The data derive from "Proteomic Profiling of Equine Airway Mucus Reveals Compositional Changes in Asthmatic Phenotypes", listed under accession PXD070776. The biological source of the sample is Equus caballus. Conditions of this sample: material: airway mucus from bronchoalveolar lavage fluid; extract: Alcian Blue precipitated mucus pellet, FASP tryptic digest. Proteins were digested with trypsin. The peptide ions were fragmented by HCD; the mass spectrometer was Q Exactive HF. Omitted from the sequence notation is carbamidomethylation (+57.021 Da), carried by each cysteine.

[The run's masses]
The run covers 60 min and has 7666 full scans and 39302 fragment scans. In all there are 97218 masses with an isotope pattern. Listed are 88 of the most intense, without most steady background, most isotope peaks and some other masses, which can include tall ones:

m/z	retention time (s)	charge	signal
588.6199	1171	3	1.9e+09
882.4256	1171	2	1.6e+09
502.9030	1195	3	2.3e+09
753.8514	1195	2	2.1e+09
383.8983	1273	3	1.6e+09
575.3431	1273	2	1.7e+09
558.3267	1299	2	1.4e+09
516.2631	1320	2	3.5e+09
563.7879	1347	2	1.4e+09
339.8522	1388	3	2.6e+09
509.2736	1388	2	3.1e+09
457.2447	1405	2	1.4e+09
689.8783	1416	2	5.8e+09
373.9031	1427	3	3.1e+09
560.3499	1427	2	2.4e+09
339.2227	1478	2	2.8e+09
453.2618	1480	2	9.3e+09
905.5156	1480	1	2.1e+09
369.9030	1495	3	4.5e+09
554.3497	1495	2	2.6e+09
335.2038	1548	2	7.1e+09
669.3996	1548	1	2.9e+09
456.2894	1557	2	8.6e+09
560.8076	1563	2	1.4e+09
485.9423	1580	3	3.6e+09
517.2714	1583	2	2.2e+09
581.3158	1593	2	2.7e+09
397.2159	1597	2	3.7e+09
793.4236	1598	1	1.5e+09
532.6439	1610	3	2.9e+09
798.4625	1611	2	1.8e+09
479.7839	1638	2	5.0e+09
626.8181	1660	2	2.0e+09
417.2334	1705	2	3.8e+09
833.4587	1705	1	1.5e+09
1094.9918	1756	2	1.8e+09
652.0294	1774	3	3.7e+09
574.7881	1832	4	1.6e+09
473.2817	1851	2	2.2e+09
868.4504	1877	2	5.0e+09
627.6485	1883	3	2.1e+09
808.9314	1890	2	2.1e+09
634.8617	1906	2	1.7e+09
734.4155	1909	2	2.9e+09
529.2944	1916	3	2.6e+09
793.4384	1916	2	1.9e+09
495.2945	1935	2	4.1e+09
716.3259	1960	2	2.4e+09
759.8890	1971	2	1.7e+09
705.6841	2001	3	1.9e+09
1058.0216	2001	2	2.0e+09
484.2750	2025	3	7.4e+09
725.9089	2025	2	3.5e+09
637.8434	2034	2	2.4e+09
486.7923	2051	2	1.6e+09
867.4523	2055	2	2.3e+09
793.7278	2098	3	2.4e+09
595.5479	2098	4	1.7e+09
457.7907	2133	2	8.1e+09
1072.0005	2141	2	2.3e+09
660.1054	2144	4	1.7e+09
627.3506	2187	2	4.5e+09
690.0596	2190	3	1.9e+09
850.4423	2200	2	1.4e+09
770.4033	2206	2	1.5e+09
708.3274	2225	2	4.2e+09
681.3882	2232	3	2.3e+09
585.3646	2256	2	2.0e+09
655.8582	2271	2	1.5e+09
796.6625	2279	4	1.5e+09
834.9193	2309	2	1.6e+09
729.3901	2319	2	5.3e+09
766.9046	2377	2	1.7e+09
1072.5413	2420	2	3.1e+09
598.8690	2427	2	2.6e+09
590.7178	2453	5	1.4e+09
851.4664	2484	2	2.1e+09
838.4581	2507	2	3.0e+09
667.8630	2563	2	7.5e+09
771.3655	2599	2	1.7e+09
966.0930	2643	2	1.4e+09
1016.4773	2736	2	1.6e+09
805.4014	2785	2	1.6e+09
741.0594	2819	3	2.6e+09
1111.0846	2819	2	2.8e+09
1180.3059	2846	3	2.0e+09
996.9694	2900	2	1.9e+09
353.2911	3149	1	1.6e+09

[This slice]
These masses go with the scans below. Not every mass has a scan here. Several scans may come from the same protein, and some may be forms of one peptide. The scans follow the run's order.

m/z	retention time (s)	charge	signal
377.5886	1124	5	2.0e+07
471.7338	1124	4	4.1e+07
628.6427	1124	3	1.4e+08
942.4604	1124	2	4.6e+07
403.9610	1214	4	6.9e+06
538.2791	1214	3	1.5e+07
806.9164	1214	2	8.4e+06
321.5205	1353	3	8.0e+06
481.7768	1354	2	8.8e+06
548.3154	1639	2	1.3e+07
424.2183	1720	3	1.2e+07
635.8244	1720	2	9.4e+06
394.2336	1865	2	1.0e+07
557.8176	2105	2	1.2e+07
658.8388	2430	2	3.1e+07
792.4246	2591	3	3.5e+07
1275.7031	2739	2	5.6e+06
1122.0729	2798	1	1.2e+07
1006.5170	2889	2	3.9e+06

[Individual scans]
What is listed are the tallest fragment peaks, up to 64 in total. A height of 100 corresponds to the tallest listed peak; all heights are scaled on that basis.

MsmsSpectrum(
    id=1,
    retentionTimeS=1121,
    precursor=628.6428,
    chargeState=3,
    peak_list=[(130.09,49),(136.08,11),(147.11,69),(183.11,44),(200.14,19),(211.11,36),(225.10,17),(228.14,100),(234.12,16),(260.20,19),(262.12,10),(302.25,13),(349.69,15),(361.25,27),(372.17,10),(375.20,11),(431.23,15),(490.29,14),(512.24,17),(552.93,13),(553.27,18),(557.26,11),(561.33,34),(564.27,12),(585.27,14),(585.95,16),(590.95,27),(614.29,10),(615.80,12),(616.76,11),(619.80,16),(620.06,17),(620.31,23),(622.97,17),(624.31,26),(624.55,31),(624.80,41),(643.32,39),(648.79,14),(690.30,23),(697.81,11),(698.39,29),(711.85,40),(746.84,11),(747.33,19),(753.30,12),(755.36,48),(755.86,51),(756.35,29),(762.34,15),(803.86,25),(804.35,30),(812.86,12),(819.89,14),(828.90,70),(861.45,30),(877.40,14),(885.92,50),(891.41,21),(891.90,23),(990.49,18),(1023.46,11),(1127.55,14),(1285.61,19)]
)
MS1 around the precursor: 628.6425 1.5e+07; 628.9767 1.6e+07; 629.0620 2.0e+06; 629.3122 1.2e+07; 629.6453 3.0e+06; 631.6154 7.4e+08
Hits:
1. LNFSHGTHEYHAETIK (very strong)
Protein: Pyruvate kinase (PKM, A0A3Q2I196)
Peak assignments:
y(1) 147.11
y(2) 260.20
y(3) 361.25
y(4) 490.29
y(5) 561.33
y(6) 698.39
y(6)++ 349.69
y(7) 861.45
y(7)++ 431.23
y(8) 990.49
y(9) 1127.55
y(9)++ 564.27
y(11) 1285.61
y(11)++ 643.32
y(12)++ 711.85
y(13)++ 755.36
y(14)++ 828.90
y(14)+++ 552.93
y(15)++ 885.92
y(15)+++ 590.95
b(2) 228.14
b(3) 375.20
b(9) 1023.46
b(9)++ 512.24
b(12)++ 697.81
b(13)++ 762.34
b(14)++ 812.86
y(1)-NH3 130.09
y(13)-NH3++ 746.84
y(14)-H2O++ 819.89
b(2)-NH3 211.11
b(8)-NH3 877.40
b(14)-H2O++ 803.86
b(14)-NH3++ 804.35
a(2) 200.14
prec-NH3+++ 622.97
internal SH 225.10
internal NF-CO 234.12
internal NF 262.12
internal FSH 372.17
Imm-Y 136.08
y(13)++ iso1 755.86

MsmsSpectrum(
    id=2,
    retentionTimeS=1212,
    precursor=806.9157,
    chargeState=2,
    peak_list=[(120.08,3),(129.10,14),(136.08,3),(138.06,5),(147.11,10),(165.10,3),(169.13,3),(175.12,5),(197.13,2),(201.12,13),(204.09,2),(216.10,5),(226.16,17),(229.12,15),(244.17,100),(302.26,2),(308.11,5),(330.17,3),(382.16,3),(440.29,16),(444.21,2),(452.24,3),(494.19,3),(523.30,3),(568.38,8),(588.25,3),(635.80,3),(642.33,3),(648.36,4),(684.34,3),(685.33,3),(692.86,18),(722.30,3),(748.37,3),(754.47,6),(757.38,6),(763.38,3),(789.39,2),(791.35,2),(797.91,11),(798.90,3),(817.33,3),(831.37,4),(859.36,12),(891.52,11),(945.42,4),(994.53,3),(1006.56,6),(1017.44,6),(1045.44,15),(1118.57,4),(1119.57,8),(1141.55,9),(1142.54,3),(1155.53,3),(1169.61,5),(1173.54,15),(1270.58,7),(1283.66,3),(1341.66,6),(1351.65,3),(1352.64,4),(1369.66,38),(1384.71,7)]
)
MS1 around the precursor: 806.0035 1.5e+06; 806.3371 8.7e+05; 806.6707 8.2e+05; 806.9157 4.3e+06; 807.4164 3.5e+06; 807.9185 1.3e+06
Hits:
1. VETNYDHWKPVPK (very strong)
Protein: N-acylethanolamine-hydrolyzing acid amidase (NAAA, F7ABU3)
Peak assignments:
y(1) 147.11
y(2) 244.17
y(4) 440.29
y(5) 568.38
y(6) 754.47
y(7) 891.52
y(8) 1006.56
y(9) 1169.61
y(10) 1283.66
y(10)++ 642.33
y(11) 1384.71
y(11)++ 692.86
y(12)++ 757.38
b(2) 229.12
b(3) 330.17
b(4) 444.21
b(6) 722.30
b(7) 859.36
b(8) 1045.44
b(9) 1173.54
b(10) 1270.58
b(10)++ 635.80
b(11) 1369.66
b(11)++ 685.33
y(1)-H2O 129.10
y(2)-H2O 226.16
y(11)-NH3++ 684.34
y(12)-H2O++ 748.37
b(9)-H2O 1155.53
b(11)-H2O 1351.65
b(11)-NH3 1352.64
a(2) 201.12
a(7) 831.37
a(11) 1341.66
prec-H2O++ 797.91
internal PV-CO 169.13
internal PV 197.13
internal TN 216.10
internal HWK 452.24
internal TNYD 494.19
Imm-Y 136.08

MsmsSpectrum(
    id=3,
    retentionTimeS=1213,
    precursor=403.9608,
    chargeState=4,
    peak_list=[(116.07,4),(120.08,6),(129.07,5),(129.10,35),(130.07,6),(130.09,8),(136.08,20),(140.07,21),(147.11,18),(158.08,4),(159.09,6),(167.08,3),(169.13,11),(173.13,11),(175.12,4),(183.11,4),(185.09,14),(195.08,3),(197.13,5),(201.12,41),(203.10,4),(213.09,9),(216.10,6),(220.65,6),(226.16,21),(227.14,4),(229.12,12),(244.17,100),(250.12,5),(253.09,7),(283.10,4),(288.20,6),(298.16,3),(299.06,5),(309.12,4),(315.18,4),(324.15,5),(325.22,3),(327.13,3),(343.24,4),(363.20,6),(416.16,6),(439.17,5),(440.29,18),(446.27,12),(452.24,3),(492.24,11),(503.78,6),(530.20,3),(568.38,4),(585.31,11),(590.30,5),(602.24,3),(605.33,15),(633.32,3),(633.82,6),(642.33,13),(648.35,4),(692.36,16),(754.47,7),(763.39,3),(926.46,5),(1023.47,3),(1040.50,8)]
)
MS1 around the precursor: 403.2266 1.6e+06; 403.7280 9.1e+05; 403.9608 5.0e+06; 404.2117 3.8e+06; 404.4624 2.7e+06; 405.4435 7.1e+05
Same neutral mass as scan 2, at another charge and at about the same time. Recurring here: scan 2's b(2), y(1), y(2), y(4), y(5), y(6) and y(10)++.
Hits:
1. VETNYDHWKPVPK (very strong)
Protein: N-acylethanolamine-hydrolyzing acid amidase (NAAA, F7ABU3)
Peak assignments:
y(1) 147.11
y(2) 244.17
y(3) 343.24
y(4) 440.29
y(4)++ 220.65
y(5) 568.38
y(6) 754.47
y(7)++ 446.27
y(8)++ 503.78
y(9)++ 585.31
y(10)++ 642.33
b(2) 229.12
y(1)-H2O 129.10
y(1)-NH3 130.09
y(2)-H2O 226.16
y(2)-NH3 227.14
y(3)-H2O 325.22
y(10)-H2O++ 633.32
y(10)-NH3++ 633.82
a(2) 201.12
internal PV-CO 169.13
internal PV 197.13
internal TN 216.10
internal DH 253.09
internal WK 315.18
internal HW 324.15
internal YDH 416.16
internal DHW 439.17
internal HWK 452.24
internal NYDH 530.20
internal YDHW 602.24
Imm-Y 136.08
Imm-W 159.09

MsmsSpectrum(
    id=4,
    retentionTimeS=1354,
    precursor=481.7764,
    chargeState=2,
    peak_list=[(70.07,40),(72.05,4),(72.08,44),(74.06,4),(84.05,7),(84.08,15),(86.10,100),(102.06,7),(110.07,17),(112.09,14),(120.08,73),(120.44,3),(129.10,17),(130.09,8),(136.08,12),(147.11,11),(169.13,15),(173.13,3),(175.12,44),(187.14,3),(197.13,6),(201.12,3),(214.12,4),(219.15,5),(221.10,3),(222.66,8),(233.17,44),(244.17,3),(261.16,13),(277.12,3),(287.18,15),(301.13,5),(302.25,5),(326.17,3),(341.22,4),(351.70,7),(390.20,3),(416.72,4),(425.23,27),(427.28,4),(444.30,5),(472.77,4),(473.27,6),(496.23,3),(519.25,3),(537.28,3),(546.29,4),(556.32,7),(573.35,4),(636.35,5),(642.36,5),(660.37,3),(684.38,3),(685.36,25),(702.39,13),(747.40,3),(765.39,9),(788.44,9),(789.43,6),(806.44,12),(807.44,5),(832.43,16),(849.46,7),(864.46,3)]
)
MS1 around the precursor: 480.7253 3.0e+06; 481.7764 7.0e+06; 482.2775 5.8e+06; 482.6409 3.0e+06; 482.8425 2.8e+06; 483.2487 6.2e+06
Hits:
1. LFEELRR (very strong)
Protein: Pyruvate kinase (PKM, A0A3Q2I196)
Peak assignments:
y(1) 175.12
y(3) 444.30
y(4) 573.35
y(4)++ 287.18
y(5) 702.39
y(5)++ 351.70
y(6) 849.46
y(6)++ 425.23
b(2) 261.16
b(3) 390.20
b(4) 519.25
b(6) 788.44
y(3)-NH3 427.28
y(4)-NH3 556.32
y(5)-H2O 684.38
y(5)-NH3 685.36
y(6)-NH3 832.43
y(6)-NH3++ 416.72
a(2) 233.17
prec-H2O++ 472.77
prec-NH3++ 473.27
internal FE 277.12
Imm-E-H2O 84.05
Imm-L/I 86.10
Imm-E 102.06
Imm-R-NH3 112.09
Imm-F 120.08

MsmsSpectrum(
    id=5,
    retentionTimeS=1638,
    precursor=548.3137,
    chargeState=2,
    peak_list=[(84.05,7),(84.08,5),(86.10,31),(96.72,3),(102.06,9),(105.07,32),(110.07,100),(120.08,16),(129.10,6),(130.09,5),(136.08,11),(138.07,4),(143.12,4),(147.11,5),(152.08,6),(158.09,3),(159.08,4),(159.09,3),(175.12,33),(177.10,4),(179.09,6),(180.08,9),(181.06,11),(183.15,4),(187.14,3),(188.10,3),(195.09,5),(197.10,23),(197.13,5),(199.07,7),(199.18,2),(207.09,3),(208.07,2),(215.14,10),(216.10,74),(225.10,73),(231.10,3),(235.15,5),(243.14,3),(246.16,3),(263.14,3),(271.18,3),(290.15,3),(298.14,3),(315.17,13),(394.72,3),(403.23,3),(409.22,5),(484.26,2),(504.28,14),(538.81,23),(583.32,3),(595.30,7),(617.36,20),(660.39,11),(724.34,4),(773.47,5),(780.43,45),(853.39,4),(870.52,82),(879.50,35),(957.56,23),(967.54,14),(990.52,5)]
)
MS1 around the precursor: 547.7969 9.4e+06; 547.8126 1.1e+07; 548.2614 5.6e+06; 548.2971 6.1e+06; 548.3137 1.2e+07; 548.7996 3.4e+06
Hits:
1. HSPISWVIR selected as M+1 (very strong)
Protein: N-acylethanolamine-hydrolyzing acid amidase (NAAA, F7ABU3)
Peak assignments:
y(1) 175.12
y(5) 660.39
y(6) 773.47
y(7) 870.52
y(8) 957.56
b(2) 225.10
y(1)-NH3 158.09
y(2)-NH3 271.18
b(2)-H2O 207.09
a(2) 197.10
prec-H2O++ 538.81
internal PISW 484.26
internal PISWV 583.32
Imm-L/I 86.10
Imm-H 110.07
Imm-W 159.09

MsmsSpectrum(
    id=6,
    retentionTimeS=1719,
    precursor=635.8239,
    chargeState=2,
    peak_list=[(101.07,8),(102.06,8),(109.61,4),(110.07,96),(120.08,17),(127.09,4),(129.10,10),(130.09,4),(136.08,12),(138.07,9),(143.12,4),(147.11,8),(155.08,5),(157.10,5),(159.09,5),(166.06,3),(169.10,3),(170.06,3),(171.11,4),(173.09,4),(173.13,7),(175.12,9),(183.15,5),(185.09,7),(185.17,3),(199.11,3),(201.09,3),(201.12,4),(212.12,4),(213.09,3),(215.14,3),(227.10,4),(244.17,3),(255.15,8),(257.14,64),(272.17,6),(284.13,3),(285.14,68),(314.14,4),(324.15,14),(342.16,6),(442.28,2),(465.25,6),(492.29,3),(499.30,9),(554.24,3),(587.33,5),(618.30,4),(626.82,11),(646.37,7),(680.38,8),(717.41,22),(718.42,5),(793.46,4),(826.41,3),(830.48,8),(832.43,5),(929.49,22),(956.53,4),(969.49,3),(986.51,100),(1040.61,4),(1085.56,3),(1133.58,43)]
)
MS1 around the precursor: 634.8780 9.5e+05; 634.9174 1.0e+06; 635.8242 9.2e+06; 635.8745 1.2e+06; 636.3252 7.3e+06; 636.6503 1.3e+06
Hits:
1. HFGPDAFGGLPR (very strong)
Protein: Carboxypeptidase N subunit 2 (CPN2, A0A9L0SFU2)
Peak assignments:
y(1) 175.12
y(2) 272.17
y(4) 442.28
y(5) 499.30
y(6) 646.37
y(7) 717.41
y(8) 832.43
y(9) 929.49
y(9)++ 465.25
y(10) 986.51
y(11) 1133.58
b(2) 285.14
b(3) 342.16
b(5) 554.24
y(2)-NH3 255.15
y(10)-NH3 969.49
b(3)-H2O 324.15
a(2) 257.14
prec-H2O++ 626.82
internal GP-CO 127.09
internal GL-CO 143.12
internal GP 155.08
internal GL 171.11
internal PD-CO 185.09
internal PD 213.09
internal PDA 284.13
Imm-H 110.07
Imm-F 120.08

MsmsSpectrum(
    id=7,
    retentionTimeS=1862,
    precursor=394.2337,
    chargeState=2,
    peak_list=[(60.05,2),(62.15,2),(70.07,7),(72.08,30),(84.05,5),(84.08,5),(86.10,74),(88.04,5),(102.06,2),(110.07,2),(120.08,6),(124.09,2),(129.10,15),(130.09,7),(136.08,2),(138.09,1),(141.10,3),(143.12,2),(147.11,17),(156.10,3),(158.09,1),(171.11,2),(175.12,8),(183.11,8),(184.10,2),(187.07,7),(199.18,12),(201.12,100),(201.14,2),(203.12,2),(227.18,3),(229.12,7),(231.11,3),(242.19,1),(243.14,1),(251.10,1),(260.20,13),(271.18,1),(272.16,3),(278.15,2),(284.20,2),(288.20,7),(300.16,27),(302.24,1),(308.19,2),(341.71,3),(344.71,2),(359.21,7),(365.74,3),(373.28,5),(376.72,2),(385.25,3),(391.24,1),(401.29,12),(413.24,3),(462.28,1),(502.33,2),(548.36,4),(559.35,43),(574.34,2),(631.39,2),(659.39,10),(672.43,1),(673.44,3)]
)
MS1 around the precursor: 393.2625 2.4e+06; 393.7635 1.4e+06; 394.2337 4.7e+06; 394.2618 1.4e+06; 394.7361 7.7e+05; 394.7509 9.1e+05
Hits:
1. DLGELIK (strong)
Protein: Carboxypeptidase N subunit 2 (CPN2, A0A9L0SFU2)
Peak assignments:
y(1) 147.11
y(2) 260.20
y(3) 373.28
y(4) 502.33
y(5) 559.35
y(6) 672.43
b(2) 229.12
y(1)-H2O 129.10
y(1)-NH3 130.09
y(2)-H2O 242.19
a(1) 88.04
a(2) 201.12
internal LG-CO 143.12
internal LG 171.11
internal GE 187.07
internal LI-CO 199.18
internal LI 227.18
internal EL 243.14
internal LGE 300.16
internal LGEL 413.24
Imm-E-H2O 84.05
Imm-K-NH3 84.08
Imm-L/I 86.10
Imm-E 102.06

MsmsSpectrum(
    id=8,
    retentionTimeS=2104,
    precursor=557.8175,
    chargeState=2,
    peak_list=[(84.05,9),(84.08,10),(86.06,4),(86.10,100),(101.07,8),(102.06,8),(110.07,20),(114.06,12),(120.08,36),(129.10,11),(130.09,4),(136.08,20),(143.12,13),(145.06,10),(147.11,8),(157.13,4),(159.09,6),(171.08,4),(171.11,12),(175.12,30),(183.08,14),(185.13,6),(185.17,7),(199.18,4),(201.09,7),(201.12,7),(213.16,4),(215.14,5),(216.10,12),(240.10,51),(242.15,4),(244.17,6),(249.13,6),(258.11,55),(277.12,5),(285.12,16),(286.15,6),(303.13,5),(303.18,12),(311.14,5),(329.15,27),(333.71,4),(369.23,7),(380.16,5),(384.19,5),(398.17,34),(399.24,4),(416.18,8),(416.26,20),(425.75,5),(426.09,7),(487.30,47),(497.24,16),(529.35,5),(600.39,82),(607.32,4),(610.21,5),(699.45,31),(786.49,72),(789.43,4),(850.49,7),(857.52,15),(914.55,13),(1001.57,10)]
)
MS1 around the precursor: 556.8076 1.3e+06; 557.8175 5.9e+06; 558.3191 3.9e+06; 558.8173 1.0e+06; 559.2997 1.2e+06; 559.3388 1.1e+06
Hits:
1. (+42.01)-ASGASVLALQR (very strong)
Protein: Guanine nucleotide-binding protein subunit gamma (GNG10, F6S769)
Peak assignments:
y(1) 175.12
y(2) 303.18
y(3) 416.26
y(4) 487.30
y(5) 600.39
y(6) 699.45
y(7) 786.49
y(8) 857.52
y(9) 914.55
y(10) 1001.57
b(1) 114.06
b(2) 201.09
b(3) 258.11
b(4) 329.15
b(5) 416.18
y(2)-NH3 286.15
y(3)-NH3 399.24
b(2)-H2O 183.08
b(3)-H2O 240.10
b(4)-H2O 311.14
b(5)-H2O 398.17
b(6)-H2O 497.24
a(1) 86.06
internal SG 145.06
internal LA-CO 157.13
internal LA 185.13
internal VL-CO 185.17
internal VL 213.16
internal SGA 216.10
internal LQ 242.15
internal SGAS 303.13
Imm-Q-NH3 84.05
Imm-L/I 86.10
Imm-Q 101.07

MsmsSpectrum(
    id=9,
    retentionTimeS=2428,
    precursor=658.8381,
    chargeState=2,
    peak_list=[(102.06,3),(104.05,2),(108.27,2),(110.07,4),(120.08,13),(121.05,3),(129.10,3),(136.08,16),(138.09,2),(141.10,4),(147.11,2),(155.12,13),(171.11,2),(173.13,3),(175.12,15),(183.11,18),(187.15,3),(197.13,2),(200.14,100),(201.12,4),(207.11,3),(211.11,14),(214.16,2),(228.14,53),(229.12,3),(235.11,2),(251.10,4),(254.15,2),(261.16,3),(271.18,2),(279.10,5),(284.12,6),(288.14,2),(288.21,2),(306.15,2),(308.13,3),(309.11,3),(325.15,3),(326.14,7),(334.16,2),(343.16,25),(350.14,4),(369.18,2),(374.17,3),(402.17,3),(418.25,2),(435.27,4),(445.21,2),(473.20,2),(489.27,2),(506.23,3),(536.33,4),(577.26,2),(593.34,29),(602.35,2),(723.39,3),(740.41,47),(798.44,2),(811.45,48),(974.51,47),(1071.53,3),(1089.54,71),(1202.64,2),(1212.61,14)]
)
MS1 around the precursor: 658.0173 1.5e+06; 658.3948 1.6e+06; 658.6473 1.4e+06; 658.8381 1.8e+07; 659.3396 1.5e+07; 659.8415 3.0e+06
Hits:
1. NLDYAFGTFLR (very strong)
Protein: N-acylethanolamine-hydrolyzing acid amidase (NAAA, F7ABU3)
Peak assignments:
y(1) 175.12
y(2) 288.21
y(3) 435.27
y(4) 536.33
y(5) 593.34
y(6) 740.41
y(7) 811.45
y(8) 974.51
y(9) 1089.54
y(10) 1202.64
b(2) 228.14
b(3) 343.16
b(4) 506.23
b(5) 577.26
y(2)-NH3 271.18
y(3)-NH3 418.25
y(6)-NH3 723.39
y(9)-H2O 1071.53
b(2)-NH3 211.11
b(3)-H2O 325.15
b(3)-NH3 326.14
a(2) 200.14
internal LD-CO 201.12
internal YA-CO 207.11
internal LD 229.12
internal YA 235.11
internal DY-CO 251.10
internal DY 279.10
internal FGT-H2O 288.14
internal FGT 306.15
internal DYA 350.14
Imm-F 120.08
Imm-Y 136.08

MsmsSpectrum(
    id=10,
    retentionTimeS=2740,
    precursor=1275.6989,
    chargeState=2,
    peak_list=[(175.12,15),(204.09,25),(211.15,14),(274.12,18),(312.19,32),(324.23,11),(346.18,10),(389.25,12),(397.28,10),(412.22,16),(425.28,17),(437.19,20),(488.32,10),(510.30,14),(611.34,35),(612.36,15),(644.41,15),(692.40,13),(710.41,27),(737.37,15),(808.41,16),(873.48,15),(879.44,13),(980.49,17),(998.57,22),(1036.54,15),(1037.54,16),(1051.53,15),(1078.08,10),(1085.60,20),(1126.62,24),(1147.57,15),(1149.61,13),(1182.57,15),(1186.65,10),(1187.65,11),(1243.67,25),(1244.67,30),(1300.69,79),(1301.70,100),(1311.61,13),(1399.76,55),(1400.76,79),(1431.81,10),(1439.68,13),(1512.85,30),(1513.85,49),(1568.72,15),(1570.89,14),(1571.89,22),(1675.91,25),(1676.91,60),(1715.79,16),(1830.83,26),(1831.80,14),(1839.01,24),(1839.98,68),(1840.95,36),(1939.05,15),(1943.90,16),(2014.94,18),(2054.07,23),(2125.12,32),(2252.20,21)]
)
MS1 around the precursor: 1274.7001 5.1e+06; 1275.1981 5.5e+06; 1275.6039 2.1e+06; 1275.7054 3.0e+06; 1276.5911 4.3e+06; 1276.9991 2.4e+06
Hits:
1. TPLIADVYYIVGGTSPQEGVVITR selected as M+2 (very strong)
Protein: N-acylethanolamine-hydrolyzing acid amidase (NAAA, F7ABU3)
Peak assignments:
y(1) 175.12
y(3) 389.25
y(4) 488.32
y(6) 644.41
y(9) 998.57
y(10) 1085.60
y(11) 1186.65
y(12) 1243.67
y(13) 1300.69
y(14) 1399.76
y(15) 1512.85
y(16) 1675.91
b(3) 312.19
b(4) 425.28
b(6) 611.34
b(7) 710.41
b(8) 873.48
b(9) 1036.54
b(7)-H2O 692.40
a(4) 397.28
internal PLI 324.23
internal PLIAD 510.30
b(9) iso1 1037.54
y(11) iso1 1187.65
y(12) iso1 1244.67
y(13) iso1 1301.70
y(14) iso1 1400.76
y(15) iso1 1513.85
y(16) iso1 1676.91

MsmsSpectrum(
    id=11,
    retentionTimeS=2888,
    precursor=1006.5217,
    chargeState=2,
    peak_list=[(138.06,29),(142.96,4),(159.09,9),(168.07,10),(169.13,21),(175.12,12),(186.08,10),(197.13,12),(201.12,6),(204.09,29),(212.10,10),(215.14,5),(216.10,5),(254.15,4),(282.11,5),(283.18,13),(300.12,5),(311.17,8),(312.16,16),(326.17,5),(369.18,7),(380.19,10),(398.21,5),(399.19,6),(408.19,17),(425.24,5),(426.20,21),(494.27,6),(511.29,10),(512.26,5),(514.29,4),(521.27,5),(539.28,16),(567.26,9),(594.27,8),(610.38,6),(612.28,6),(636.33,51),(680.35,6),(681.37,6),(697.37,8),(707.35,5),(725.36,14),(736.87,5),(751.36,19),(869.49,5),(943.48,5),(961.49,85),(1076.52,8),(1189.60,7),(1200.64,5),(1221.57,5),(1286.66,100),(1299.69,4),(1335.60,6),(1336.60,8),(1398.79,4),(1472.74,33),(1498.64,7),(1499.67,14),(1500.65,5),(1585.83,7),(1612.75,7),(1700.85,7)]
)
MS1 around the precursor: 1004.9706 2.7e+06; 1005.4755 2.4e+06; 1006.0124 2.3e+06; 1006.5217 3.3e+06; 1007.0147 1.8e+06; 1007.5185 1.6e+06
Hits:
1. GGPVDIWPLDPLN(+0.98)GAWFR selected as M+1 (strong)
Protein: N-acylethanolamine-hydrolyzing acid amidase (NAAA, F7ABU3)
Peak assignments:
y(1) 175.12
y(5) 636.33
y(6) 751.36
y(8) 961.49
y(9) 1076.52
y(10) 1189.60
y(11) 1286.66
y(12) 1472.74
y(12)++ 736.87
y(13) 1585.83
y(14) 1700.85
b(3) 212.10
b(4) 311.17
b(5) 426.20
b(6) 539.28
b(7) 725.36
b(5)-H2O 408.19
b(6)-H2O 521.27
b(7)-H2O 707.35
a(4) 283.18
a(5) 398.21
a(6) 511.29
a(7) 697.37
internal PV-CO 169.13
internal PV 197.13
internal GPV 254.15
internal PVD 312.16
internal PLD 326.17
internal GPVD 369.18
internal PVDI 425.24
Imm-W 159.09

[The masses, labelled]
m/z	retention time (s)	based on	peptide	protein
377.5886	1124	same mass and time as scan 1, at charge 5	LNFSHGTHEYHAETIK	PKM
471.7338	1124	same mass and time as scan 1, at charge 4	LNFSHGTHEYHAETIK	PKM
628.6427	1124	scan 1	LNFSHGTHEYHAETIK	PKM
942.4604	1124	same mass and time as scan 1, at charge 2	LNFSHGTHEYHAETIK	PKM
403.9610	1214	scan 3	VETNYDHWKPVPK	NAAA
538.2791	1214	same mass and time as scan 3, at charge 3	VETNYDHWKPVPK	NAAA
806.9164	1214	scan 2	VETNYDHWKPVPK	NAAA
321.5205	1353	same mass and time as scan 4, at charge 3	LFEELRR	PKM
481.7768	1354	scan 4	LFEELRR	PKM
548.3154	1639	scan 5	HSPISWVIR selected as M+1	NAAA
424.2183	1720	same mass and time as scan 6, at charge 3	HFGPDAFGGLPR	CPN2
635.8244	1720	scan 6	HFGPDAFGGLPR	CPN2
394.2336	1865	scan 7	DLGELIK	CPN2
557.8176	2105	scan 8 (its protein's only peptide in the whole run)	(+42.01)-ASGASVLALQR	GNG10 (rests on one peptide)
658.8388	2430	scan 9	NLDYAFGTFLR	NAAA
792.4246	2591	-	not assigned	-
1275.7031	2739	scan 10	TPLIADVYYIVGGTSPQEGVVITR selected as M+2	NAAA
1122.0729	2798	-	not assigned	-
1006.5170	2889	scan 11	GGPVDIWPLDPLN(+0.98)GAWFR selected as M+1	NAAA

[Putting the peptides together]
- Scans 1 and 4: 2 peptides of Pyruvate kinase (PKM, A0A3Q2I196). These scans cover residues 140-155 and 460-466 of its 597 residues.
- Scans 2, 3, 5, 9, 10 and 11: 5 peptides of N-acylethanolamine-hydrolyzing acid amidase (NAAA, F7ABU3). These scans cover residues 142-152, 212-220, 254-277 and 280-310 of its 371 residues.
- Scans 6 and 7: 2 peptides of Carboxypeptidase N subunit 2 (CPN2, A0A9L0SFU2). These scans cover residues 130-141 and 378-384 of its 590 residues.